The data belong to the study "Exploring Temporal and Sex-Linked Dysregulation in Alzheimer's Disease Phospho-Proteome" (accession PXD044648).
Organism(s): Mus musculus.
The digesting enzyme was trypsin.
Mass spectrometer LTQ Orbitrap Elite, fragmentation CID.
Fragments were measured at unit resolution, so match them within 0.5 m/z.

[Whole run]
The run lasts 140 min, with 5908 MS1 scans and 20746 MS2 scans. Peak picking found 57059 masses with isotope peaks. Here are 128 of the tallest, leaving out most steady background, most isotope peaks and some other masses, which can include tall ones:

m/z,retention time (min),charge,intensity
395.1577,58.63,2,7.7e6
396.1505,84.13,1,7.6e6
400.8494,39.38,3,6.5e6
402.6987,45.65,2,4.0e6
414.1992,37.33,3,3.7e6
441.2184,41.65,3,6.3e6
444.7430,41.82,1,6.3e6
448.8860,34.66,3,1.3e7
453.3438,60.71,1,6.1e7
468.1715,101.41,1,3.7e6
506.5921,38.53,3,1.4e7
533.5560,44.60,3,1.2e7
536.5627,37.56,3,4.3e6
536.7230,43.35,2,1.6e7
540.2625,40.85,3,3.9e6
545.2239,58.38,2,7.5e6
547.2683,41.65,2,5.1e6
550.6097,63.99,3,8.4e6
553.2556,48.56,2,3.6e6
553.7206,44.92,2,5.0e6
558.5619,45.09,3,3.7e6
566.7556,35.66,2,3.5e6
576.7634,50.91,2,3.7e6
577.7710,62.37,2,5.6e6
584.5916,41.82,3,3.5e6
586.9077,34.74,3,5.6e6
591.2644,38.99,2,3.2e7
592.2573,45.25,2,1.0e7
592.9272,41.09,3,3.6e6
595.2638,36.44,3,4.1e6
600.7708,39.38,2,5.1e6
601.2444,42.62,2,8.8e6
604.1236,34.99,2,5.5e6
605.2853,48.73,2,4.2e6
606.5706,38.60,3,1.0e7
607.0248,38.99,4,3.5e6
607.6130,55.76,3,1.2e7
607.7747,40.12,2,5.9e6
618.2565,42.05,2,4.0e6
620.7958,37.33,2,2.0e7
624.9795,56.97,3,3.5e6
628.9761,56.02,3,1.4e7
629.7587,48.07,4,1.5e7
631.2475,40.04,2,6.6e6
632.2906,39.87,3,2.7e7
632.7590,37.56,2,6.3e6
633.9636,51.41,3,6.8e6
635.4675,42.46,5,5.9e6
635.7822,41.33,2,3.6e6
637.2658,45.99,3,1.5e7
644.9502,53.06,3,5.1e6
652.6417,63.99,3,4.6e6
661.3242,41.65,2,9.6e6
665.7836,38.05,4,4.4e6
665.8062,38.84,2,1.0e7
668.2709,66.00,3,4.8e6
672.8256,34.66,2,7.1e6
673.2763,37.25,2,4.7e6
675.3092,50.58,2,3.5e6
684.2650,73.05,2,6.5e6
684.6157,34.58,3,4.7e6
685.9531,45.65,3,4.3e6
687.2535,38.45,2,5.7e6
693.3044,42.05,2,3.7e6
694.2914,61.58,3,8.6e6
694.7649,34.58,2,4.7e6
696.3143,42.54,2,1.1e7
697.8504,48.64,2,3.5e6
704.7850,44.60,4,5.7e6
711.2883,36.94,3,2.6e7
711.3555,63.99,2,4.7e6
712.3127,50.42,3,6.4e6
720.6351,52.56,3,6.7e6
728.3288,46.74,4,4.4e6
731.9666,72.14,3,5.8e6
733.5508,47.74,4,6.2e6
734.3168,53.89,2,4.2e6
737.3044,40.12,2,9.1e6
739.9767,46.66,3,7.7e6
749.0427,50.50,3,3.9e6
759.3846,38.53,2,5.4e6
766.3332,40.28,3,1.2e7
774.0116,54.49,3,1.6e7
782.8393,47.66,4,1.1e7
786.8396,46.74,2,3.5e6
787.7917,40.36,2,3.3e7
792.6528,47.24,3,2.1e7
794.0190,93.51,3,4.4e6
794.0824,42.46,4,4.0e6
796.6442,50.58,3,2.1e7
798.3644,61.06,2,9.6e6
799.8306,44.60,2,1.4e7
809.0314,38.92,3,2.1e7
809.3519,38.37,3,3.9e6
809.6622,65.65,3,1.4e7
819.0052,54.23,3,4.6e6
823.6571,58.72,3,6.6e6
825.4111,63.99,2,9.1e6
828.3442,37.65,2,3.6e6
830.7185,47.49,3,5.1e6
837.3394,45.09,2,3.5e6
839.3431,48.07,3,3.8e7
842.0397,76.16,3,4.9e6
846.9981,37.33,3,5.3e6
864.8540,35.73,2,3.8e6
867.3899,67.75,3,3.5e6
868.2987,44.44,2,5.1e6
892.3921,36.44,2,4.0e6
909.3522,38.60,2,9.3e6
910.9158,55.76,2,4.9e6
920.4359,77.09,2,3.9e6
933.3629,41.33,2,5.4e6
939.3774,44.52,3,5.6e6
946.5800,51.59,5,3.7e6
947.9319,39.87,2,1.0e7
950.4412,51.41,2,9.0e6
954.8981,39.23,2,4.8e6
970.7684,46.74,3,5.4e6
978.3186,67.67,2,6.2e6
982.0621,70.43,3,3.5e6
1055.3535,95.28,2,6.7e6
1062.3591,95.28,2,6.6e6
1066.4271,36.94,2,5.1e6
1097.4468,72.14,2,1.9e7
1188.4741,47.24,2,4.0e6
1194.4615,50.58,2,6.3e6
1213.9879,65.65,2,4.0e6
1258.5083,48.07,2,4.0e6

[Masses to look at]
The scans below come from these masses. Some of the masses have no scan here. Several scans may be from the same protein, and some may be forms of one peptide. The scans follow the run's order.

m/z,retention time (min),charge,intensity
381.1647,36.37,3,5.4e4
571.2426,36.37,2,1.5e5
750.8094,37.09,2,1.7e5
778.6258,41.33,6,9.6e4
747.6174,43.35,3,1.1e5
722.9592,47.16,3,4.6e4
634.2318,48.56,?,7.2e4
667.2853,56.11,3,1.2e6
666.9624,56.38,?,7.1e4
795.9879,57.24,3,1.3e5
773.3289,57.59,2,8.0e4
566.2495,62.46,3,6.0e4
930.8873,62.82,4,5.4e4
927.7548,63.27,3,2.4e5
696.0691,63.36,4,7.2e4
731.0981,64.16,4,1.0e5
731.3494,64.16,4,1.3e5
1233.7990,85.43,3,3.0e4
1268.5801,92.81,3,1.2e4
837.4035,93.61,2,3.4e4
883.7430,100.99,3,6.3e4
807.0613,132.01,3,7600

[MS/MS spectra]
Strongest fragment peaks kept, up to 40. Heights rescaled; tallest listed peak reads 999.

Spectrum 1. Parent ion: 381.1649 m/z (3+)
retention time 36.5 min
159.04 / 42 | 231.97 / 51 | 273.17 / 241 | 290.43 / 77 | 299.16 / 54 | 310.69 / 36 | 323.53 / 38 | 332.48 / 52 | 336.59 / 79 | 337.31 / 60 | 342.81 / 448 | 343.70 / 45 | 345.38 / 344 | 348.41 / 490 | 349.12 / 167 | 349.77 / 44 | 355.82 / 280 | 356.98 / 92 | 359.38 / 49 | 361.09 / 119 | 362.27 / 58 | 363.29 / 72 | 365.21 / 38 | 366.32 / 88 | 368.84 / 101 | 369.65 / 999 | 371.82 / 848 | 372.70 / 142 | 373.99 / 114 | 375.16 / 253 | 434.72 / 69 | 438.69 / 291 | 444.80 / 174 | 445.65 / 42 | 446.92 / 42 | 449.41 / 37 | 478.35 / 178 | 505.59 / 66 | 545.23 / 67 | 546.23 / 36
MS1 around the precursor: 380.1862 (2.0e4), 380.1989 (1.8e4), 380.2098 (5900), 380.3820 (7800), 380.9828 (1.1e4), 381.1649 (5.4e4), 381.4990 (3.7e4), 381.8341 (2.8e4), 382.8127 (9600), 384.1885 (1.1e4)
Hits: {"WSRS[Phospho]PSEGR": "strong", "WS[Phospho]RSPSEGR": "very weak"}
Positional isomers that this scan does not fully resolve.
Fragment ions, taking the likeliest candidate: {"273.17": "y5²⁺", "348.41": "precursor-H3PO4³⁺", "361.09": "y3", "375.16": "precursor-H2O³⁺", "434.72": "y7²⁺", "478.35": "y8²⁺", "545.23": "y5"}

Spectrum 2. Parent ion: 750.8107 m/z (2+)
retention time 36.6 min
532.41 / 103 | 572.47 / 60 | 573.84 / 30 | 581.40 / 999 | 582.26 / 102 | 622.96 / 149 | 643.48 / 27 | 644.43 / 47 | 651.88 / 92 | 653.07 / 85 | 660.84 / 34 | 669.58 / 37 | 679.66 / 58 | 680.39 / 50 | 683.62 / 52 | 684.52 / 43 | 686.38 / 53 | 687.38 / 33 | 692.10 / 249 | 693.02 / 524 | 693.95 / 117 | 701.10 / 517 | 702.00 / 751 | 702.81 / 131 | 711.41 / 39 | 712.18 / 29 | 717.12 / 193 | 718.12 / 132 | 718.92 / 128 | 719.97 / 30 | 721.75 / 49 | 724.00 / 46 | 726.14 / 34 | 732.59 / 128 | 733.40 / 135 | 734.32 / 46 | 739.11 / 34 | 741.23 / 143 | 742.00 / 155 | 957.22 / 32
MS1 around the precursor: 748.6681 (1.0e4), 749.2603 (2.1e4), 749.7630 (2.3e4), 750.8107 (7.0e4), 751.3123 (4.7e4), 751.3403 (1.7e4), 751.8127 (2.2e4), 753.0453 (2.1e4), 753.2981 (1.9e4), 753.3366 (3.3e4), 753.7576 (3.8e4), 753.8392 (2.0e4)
Hits: {"GTT[Phospho]PPRSPESS[Phospho]PK": "weak", "GTT[Phospho]PPRS[Phospho]PESSPK": "very weak", "GTT[Phospho]PPRSPES[Phospho]SPK": "very weak"}
Positional isomers that this scan does not fully resolve.
Fragment ions, taking the likeliest candidate: {"581.40": "y10²⁺", "622.96": "y11-H3PO4²⁺", "702.00": "precursor-H3PO4²⁺", "742.00": "precursor-H2O²⁺"}

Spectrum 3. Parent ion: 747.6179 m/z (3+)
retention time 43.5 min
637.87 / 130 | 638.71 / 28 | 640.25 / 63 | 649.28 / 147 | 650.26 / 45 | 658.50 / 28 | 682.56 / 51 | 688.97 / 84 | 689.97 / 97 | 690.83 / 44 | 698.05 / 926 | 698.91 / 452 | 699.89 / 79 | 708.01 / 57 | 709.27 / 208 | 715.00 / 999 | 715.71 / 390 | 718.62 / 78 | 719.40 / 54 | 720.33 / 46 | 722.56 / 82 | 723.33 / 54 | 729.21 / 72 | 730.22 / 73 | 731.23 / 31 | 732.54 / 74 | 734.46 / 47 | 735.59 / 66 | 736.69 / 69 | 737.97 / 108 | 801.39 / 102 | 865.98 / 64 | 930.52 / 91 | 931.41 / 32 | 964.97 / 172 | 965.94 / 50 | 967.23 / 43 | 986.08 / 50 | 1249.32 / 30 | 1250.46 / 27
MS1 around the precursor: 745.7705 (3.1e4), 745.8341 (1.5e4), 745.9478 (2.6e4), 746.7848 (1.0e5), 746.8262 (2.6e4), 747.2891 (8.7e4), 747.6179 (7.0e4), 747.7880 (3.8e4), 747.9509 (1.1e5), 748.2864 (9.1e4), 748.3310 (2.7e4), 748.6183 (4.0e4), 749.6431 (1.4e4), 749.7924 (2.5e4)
Hits: {"AAQS[Phospho]PQQHSSGDPTEEES[Phospho]PV": "moderate", "AAQSPQQHSS[Phospho]GDPTEEES[Phospho]PV": "very weak", "AAQSPQQHS[Phospho]SGDPTEEES[Phospho]PV": "very weak"}
Positional isomers that this scan does not fully resolve.
Fragment ions, taking the likeliest candidate: {"637.87": "b12²⁺", "640.25": "y5", "715.00": "precursor-H3PO4³⁺", "801.39": "b15²⁺", "865.98": "b16²⁺", "930.52": "b17²⁺", "964.97": "b18-H3PO4²⁺", "967.23": "y8", "986.08": "y17²⁺"}

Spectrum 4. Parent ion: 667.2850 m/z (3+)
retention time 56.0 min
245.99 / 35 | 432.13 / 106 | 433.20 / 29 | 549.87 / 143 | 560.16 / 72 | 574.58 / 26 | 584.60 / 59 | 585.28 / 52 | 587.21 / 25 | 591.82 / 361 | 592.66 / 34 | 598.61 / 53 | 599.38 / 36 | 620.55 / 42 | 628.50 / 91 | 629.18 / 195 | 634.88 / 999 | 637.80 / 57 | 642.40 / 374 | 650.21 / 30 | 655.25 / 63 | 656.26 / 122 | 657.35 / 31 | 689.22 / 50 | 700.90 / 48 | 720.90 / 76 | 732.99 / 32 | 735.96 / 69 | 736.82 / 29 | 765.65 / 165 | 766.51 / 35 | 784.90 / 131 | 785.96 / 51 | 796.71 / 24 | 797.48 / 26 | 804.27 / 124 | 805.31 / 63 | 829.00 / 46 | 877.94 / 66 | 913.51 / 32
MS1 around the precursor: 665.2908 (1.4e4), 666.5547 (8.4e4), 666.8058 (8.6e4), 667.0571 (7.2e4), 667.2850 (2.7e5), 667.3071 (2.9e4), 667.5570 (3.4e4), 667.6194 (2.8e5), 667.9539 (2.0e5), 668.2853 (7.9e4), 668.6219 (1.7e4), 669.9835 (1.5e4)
Hits: {"GSYLTHEAS[Phospho]GLDEQGEAR": "very weak", "GS[Phospho]YLTHEASGLDEQGEAR": "very weak", "GSYLT[Phospho]HEASGLDEQGEAR": "very weak"}
Positional isomers that this scan does not fully resolve.
Fragment ions, taking the likeliest candidate: {"245.99": "y2", "432.13": "y4", "433.20": "y4 iso1", "549.87": "b11-H3PO4²⁺", "560.16": "y5", "634.88": "precursor-H3PO4³⁺", "642.40": "y17-H2O³⁺", "656.26": "b12²⁺", "689.22": "y6", "720.90": "b13²⁺", "735.96": "b14-H3PO4²⁺", "784.90": "b14²⁺", "804.27": "y7", "805.31": "y7 iso1", "829.00": "b16-H3PO4²⁺", "877.94": "b16²⁺", "913.51": "b17²⁺"}

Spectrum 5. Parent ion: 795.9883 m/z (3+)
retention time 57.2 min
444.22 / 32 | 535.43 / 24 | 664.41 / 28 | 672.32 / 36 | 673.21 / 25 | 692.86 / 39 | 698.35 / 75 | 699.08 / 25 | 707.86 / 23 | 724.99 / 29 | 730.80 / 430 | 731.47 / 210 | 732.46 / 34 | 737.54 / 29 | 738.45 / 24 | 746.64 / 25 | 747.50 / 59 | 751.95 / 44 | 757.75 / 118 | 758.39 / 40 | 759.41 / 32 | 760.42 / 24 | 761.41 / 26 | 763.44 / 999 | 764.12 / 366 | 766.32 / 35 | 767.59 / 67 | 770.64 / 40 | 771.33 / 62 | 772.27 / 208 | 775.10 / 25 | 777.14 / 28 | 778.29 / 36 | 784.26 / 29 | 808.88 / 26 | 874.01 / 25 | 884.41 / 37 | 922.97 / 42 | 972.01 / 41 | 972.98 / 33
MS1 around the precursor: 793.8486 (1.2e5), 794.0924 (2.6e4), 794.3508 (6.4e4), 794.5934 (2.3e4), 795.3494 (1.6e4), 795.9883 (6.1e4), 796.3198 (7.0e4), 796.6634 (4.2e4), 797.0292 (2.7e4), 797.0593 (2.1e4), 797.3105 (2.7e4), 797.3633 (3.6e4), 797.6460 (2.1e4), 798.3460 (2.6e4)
Hits: {"KGS[Phospho]AEGS[Phospho]S[Phospho]DEEGKLVIDEPAK": "moderate"}
Fragment ions: {"444.22": "y4", "664.41": "y12²⁺", "672.32": "y6", "763.44": "precursor-H3PO4³⁺", "771.33": "y7", "777.14": "b7", "884.41": "y8", "922.97": "b17-H3PO4²⁺"}

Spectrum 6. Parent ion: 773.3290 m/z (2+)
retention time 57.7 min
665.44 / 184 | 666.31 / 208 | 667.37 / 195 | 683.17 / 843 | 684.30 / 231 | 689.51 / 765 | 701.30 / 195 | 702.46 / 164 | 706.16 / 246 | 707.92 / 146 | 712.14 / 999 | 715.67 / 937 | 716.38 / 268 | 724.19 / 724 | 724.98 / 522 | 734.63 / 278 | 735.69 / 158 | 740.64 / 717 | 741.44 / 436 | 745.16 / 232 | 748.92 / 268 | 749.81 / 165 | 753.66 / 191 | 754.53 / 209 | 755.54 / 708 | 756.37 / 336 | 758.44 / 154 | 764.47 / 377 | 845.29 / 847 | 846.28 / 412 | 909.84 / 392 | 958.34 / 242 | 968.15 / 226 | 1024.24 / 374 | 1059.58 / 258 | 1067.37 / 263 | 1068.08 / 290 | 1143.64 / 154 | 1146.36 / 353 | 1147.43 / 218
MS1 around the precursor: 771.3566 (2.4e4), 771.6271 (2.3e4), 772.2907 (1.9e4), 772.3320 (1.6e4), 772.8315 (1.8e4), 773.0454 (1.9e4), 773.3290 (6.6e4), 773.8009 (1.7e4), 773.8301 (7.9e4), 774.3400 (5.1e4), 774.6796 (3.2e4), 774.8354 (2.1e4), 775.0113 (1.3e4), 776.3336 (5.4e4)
Hits: {"GNDLSTISDTS[Phospho]PMK": "weak", "GNDLSTISDT[Phospho]SPMK": "very weak", "GNDLSTIS[Phospho]DTSPMK": "very weak"}
Positional isomers that this scan does not fully resolve.
Fragment ions, taking the likeliest candidate: {"701.30": "b7", "724.19": "precursor-H3PO4²⁺", "758.44": "y6", "764.47": "precursor-H2O²⁺", "845.29": "y7", "846.28": "y7 iso1", "958.34": "y8", "1059.58": "y9", "1146.36": "y10", "1147.43": "y10 iso1"}

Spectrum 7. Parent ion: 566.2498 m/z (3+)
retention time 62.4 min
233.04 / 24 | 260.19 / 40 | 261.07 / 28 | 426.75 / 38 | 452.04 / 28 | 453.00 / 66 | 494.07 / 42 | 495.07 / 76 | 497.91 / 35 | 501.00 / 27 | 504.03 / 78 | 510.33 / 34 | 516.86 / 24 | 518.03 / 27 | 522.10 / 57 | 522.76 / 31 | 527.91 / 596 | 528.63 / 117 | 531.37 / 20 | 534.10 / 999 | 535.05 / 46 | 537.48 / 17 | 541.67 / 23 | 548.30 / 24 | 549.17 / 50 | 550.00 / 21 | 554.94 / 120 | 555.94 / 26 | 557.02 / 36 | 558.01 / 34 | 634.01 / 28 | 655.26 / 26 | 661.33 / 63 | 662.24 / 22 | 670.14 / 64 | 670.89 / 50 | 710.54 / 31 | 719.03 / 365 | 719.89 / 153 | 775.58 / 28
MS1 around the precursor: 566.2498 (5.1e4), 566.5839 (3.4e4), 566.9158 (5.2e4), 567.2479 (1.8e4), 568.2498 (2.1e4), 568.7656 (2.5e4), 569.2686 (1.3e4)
Hits: {"FLNRSS[Phospho]QES[Phospho]LDIK": "weak", "FLNRS[Phospho]SQES[Phospho]LDIK": "weak"}
Positional isomers that this scan does not fully resolve.
Fragment ions, taking the likeliest candidate: {"260.19": "y2", "531.37": "b4", "655.26": "y5", "719.03": "y11²⁺"}

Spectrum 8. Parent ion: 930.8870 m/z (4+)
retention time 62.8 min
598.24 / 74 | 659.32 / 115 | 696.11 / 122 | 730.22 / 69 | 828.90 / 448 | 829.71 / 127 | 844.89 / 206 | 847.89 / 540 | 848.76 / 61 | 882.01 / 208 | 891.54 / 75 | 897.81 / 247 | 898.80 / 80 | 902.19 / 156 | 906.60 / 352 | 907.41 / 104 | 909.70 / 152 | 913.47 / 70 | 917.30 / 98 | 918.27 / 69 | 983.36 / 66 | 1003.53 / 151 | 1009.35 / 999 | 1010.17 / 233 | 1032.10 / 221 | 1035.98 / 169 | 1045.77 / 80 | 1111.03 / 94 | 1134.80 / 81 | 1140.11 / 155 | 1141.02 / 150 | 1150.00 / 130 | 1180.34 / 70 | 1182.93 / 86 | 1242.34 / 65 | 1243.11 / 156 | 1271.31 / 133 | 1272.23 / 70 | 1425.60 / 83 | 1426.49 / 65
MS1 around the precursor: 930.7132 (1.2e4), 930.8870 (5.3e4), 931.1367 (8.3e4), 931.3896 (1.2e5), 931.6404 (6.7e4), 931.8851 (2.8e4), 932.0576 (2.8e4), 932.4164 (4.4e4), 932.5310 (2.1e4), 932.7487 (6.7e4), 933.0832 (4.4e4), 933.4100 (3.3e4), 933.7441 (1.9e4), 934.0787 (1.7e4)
Hits: {"NST[Phospho]PSEPDSGQGPPAEEEEGEEEAAKEEAEAQGVR": "very weak", "NS[Phospho]TPSEPDSGQGPPAEEEEGEEEAAKEEAEAQGVR": "very weak", "NSTPS[Phospho]EPDSGQGPPAEEEEGEEEAAKEEAEAQGVR": "very weak"}
Positional isomers that this scan does not fully resolve.
Fragment ions, taking the likeliest candidate: {"598.24": "b6-H3PO4", "659.32": "y6", "696.11": "b6", "730.22": "y7", "828.90": "y23³⁺", "847.89": "y24³⁺", "906.60": "precursor-H3PO4⁴⁺", "909.70": "y26³⁺", "1009.35": "y29³⁺", "1045.77": "y19²⁺", "1180.34": "b11", "1182.93": "b23-H3PO4²⁺", "1271.31": "y24²⁺"}

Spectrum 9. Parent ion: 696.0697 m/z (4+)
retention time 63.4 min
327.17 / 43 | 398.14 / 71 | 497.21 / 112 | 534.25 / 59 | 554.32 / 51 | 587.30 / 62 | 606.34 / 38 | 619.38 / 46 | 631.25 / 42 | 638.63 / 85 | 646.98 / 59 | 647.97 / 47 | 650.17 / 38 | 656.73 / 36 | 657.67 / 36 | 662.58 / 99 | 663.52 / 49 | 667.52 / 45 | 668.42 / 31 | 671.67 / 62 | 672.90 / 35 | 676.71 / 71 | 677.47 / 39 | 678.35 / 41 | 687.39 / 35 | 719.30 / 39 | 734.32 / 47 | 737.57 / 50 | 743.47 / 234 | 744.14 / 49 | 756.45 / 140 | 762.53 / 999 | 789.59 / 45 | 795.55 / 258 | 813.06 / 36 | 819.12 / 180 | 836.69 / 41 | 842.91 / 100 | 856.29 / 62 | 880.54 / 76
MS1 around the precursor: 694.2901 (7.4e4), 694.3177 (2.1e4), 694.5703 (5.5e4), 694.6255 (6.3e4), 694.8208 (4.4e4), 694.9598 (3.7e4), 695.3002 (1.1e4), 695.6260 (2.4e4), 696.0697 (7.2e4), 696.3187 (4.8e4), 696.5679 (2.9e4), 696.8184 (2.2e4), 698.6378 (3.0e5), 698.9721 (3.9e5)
Hits: {"[Acetyl]-AAAAAVGPGLGSGPGDS[Phospho]PEGPEADAPERR": "strong"}
Fragment ions: {"327.17": "b4", "398.14": "b5", "497.21": "b6", "554.32": "b7", "662.58": "y12²⁺", "743.47": "y6", "756.45": "y23-H2O³⁺", "762.53": "y23³⁺", "795.55": "y24³⁺", "819.12": "y25³⁺", "842.91": "b19²⁺ or y26³⁺", "880.54": "y16²⁺"}

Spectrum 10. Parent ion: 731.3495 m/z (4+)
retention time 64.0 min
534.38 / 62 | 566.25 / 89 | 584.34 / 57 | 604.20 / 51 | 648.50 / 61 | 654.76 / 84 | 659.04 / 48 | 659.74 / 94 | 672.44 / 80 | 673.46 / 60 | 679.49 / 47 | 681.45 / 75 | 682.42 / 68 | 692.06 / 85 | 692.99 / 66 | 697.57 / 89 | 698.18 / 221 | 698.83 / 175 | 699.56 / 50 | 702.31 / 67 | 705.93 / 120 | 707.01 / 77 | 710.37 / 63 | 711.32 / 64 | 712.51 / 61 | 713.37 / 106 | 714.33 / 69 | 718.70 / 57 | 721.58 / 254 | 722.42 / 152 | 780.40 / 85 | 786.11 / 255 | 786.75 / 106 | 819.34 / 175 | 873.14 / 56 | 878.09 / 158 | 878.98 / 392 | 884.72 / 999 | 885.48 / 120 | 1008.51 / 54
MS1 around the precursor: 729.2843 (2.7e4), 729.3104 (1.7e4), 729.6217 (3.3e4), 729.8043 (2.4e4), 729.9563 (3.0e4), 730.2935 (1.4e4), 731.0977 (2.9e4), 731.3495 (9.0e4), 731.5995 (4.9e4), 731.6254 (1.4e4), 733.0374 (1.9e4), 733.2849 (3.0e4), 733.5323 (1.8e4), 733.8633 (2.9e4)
Hits: {"GNVPVVLNNPYSENEQSPASGKQS[Phospho]PTK picked at isotope +1": "very weak", "GNVPVVLNNPYSENEQS[Phospho]PASGKQSPTK picked at isotope +1": "very weak"}
Positional isomers that this scan does not fully resolve.
Fragment ions, taking the likeliest candidate: {"566.25": "b6", "679.49": "b7", "819.34": "y22³⁺", "878.09": "y16²⁺ or b16²⁺", "884.72": "y24³⁺"}

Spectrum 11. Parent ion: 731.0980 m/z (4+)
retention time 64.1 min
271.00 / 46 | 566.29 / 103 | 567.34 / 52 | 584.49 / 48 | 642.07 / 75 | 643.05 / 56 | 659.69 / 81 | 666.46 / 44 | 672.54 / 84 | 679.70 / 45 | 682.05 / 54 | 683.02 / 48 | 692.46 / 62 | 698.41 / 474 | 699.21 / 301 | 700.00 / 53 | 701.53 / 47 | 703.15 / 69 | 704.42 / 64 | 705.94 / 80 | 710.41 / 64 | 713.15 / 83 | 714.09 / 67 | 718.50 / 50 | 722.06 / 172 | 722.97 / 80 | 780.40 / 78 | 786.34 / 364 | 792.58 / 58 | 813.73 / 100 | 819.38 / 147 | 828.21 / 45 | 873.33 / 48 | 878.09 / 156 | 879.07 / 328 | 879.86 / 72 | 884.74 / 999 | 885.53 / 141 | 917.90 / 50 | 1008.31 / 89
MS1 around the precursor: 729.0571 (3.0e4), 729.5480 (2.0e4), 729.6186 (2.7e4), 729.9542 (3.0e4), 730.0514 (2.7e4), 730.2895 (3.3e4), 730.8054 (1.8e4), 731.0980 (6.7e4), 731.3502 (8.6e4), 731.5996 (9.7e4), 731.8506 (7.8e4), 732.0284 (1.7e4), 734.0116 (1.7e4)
Hits: {"GNVPVVLNNPYSENEQSPASGKQS[Phospho]PTK": "weak", "GNVPVVLNNPYSENEQS[Phospho]PASGKQSPTK": "very weak", "GNVPVVLNNPYSENEQSPAS[Phospho]GKQSPTK": "very weak"}
Positional isomers that this scan does not fully resolve.
Fragment ions, taking the likeliest candidate: {"271.00": "b3", "566.29": "b6", "567.34": "b6 iso1", "672.54": "y18³⁺", "692.46": "b13²⁺", "713.15": "y13²⁺", "786.34": "y21³⁺", "813.73": "b15²⁺ or y22-NH3³⁺", "819.38": "y22³⁺", "878.09": "y16²⁺ or b16²⁺", "884.74": "y24³⁺", "1008.31": "y18²⁺"}

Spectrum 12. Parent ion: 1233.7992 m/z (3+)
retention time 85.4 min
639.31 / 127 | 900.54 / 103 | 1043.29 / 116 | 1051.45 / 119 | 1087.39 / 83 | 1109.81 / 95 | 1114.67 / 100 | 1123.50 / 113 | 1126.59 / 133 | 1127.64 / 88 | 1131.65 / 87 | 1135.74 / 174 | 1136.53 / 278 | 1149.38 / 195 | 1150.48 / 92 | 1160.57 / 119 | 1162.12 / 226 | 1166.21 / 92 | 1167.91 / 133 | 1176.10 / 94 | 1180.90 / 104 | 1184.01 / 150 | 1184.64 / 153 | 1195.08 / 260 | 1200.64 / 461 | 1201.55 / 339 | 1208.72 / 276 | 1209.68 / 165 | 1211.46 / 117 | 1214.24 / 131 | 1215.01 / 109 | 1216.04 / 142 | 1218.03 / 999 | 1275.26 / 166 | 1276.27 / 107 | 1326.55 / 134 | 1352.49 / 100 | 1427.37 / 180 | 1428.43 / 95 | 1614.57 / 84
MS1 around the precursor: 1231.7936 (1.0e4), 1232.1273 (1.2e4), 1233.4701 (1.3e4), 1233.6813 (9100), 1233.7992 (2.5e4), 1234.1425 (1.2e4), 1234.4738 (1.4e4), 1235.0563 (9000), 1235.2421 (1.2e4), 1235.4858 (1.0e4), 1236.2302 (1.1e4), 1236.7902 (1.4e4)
Hits: none found

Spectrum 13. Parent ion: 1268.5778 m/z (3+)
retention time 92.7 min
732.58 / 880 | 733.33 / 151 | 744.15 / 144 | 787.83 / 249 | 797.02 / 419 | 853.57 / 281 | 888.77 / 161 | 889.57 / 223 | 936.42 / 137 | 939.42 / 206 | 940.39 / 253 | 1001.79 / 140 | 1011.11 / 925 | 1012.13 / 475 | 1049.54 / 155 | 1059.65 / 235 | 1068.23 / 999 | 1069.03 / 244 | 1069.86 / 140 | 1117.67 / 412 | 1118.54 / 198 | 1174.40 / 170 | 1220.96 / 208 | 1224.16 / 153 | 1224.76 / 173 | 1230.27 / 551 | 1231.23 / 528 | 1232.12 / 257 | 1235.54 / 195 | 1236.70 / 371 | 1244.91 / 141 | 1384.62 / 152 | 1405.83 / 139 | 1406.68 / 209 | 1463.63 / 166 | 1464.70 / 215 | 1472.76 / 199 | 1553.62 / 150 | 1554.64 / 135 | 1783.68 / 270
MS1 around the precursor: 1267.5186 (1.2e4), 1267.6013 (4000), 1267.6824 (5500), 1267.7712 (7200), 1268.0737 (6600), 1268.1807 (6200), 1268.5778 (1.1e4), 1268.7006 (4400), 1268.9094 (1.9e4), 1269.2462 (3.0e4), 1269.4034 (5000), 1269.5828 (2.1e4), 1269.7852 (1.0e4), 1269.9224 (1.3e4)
Hits: {"ELEQM[Oxidation]DVS[Phospho]SEVNIVNPFALEPTTLDNEDSDTKK": "weak", "ELEQM[Oxidation]DVSS[Phospho]EVNIVNPFALEPTTLDNEDSDTKK": "weak"}
Positional isomers that this scan does not fully resolve.
Fragment ions, taking the likeliest candidate: {"732.58": "y13²⁺", "744.15": "b6-H2O", "797.02": "y14²⁺", "853.57": "y15²⁺", "888.77": "y16²⁺", "936.42": "y8", "1011.11": "y18²⁺", "1068.23": "y19²⁺", "1117.67": "y20²⁺", "1174.40": "y21²⁺", "1220.96": "b22-H3PO4²⁺", "1463.63": "y13", "1553.62": "b13-NH3", "1554.64": "b13-NH3 iso1", "1783.68": "b15"}

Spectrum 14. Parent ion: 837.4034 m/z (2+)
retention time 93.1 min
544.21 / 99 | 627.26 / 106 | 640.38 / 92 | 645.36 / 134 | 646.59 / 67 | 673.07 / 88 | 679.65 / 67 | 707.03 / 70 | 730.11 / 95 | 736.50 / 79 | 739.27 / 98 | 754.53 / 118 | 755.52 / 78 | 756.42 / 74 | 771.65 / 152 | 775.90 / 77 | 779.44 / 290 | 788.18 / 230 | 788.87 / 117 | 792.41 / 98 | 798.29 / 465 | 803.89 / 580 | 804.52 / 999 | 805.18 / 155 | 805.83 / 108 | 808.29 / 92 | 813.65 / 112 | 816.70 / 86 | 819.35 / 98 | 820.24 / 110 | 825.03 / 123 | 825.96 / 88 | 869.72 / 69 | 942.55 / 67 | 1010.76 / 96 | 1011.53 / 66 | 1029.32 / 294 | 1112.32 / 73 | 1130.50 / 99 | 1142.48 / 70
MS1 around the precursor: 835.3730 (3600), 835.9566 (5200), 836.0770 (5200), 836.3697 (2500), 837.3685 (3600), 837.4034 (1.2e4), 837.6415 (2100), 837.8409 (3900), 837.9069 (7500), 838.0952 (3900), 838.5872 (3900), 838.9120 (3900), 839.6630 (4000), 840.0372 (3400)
Hits: {"VLTAFLPDSSVS[Phospho]GTSL": "weak", "VLTAFLPDSSVSGTS[Phospho]L": "very weak", "VLTAFLPDSSVSGT[Phospho]SL": "very weak"}
Positional isomers that this scan does not fully resolve.
Fragment ions, taking the likeliest candidate: {"544.21": "y5", "627.26": "b6-H2O", "645.36": "b6", "730.11": "y7", "788.87": "precursor-H3PO4²⁺", "1029.32": "y10", "1130.50": "b11", "1142.48": "y11"}

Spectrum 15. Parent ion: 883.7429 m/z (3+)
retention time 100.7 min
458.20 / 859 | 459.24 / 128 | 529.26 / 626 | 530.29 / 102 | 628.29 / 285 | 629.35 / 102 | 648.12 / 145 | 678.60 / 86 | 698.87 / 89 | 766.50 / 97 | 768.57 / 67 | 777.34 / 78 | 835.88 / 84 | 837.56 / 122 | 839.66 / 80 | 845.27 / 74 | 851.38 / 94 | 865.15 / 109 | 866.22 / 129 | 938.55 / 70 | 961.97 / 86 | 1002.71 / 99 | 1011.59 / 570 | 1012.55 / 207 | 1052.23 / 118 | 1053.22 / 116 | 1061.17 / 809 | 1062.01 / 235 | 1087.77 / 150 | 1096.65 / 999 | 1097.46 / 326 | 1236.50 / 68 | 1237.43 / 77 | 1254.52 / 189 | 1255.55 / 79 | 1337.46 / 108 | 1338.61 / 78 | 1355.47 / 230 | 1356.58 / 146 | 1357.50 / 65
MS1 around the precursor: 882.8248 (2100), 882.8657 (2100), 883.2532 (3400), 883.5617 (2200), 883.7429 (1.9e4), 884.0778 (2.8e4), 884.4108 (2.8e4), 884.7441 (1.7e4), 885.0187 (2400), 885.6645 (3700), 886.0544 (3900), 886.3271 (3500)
Hits: {"TGLC[Carbamidomethyl]S[Phospho]PEDNSLTPLLDEVVAPEGR": "weak"}
Fragment ions: {"458.20": "y4", "459.24": "y4 iso1", "529.26": "y5", "530.29": "y5 iso1", "628.29": "y6", "648.12": "y12²⁺", "678.60": "b12²⁺", "698.87": "y13²⁺", "839.66": "b15²⁺", "851.38": "precursor-H3PO4³⁺", "961.97": "b17²⁺", "1011.59": "b18²⁺", "1052.23": "b19-H2O²⁺", "1061.17": "b19²⁺", "1096.65": "b20²⁺", "1236.50": "b11-H2O", "1254.52": "b11", "1255.55": "b11 iso1", "1337.46": "b12-H2O", "1338.61": "b12-H2O iso1", "1355.47": "b12", "1356.58": "b12 iso1"}

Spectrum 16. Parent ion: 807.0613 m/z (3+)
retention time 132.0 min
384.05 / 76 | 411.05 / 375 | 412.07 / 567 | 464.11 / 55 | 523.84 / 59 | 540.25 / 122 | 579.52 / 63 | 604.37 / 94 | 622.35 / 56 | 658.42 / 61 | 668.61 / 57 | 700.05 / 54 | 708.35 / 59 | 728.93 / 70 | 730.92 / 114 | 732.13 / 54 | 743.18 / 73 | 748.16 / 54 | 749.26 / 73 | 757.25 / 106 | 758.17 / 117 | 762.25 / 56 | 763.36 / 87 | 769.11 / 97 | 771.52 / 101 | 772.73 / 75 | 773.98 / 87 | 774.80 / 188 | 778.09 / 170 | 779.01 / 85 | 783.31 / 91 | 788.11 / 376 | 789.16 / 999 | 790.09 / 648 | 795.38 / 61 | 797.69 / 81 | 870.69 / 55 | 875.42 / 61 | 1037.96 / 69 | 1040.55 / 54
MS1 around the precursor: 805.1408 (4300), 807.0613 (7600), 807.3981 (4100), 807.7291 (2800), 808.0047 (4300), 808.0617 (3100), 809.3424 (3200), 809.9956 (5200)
Hits: {"NASNDIVRHGGSLGLGLAAMGT[Phospho]AR picked at isotope +1": "weak"}
Fragment ions: {"757.25": "y7", "769.11": "y23³⁺", "773.98": "precursor-H3PO4³⁺", "774.80": "y16²⁺ or b16²⁺", "1037.96": "b22-H3PO4²⁺", "1040.55": "y10"}

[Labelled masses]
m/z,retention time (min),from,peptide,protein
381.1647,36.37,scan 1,WSRS[Phospho]PSEGR (site uncertain),Cacna1a
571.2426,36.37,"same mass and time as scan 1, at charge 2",WSRS[Phospho]PSEGR (site uncertain),Cacna1a
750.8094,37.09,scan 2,GTT[Phospho]PPRSPESS[Phospho]PK (only a guess),"Jph1, if the peptide is right"
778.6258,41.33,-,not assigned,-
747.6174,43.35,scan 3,AAQS[Phospho]PQQHSSGDPTEEES[Phospho]PV (site uncertain),Slc16a1
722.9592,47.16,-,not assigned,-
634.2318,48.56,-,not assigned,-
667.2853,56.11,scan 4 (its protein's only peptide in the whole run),GSYLTHEAS[Phospho]GLDEQGEAR (site uncertain),Cadm4 (rests on one peptide)
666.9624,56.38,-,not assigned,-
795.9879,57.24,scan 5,KGS[Phospho]AEGS[Phospho]S[Phospho]DEEGKLVIDEPAK (uncertain),"Hdgf, if the peptide is right"
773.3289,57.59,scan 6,GNDLSTISDTS[Phospho]PMK (site uncertain),Cacna1a
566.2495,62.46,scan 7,FLNRSS[Phospho]QES[Phospho]LDIK (site uncertain),Rps6kc1
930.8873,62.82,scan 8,NST[Phospho]PSEPDSGQGPPAEEEEGEEEAAKEEAEAQGVR (only a guess),"Hdgf, if the peptide is right"
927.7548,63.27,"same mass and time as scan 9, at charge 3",[Acetyl]-AAAAAVGPGLGSGPGDS[Phospho]PEGPEADAPERR,Vps51
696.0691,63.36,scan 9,[Acetyl]-AAAAAVGPGLGSGPGDS[Phospho]PEGPEADAPERR,Vps51
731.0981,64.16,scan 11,GNVPVVLNNPYSENEQSPASGKQS[Phospho]PTK (only a guess),"Nos1, if the peptide is right"
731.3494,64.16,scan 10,GNVPVVLNNPYSENEQSPASGKQS[Phospho]PTK picked at isotope +1 (only a guess),"Nos1, if the peptide is right"
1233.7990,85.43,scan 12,not assigned,-
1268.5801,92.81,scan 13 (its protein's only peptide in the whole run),ELEQM[Oxidation]DVS[Phospho]SEVNIVNPFALEPTTLDNEDSDTKK (site uncertain),Slc1a1 (rests on one peptide)
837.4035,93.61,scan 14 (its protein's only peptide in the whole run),VLTAFLPDSSVS[Phospho]GTSL (site uncertain),Fry (rests on one peptide)
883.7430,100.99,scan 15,TGLC[Carbamidomethyl]S[Phospho]PEDNSLTPLLDEVVAPEGR (uncertain),"Fam171a2, if the peptide is right"
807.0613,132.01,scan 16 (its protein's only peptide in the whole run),NASNDIVRHGGSLGLGLAAMGT[Phospho]AR picked at isotope +1 (uncertain),"Psmd1, if the peptide is right (rests on one peptide)"

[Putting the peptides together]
- Scans 1 and 6: 2 peptides of Voltage-dependent P/Q-type calcium channel subunit alpha-1A (Cacna1a, P97445). These scans cover residues 2061-2074 and 2197-2205 of its 2368 residues.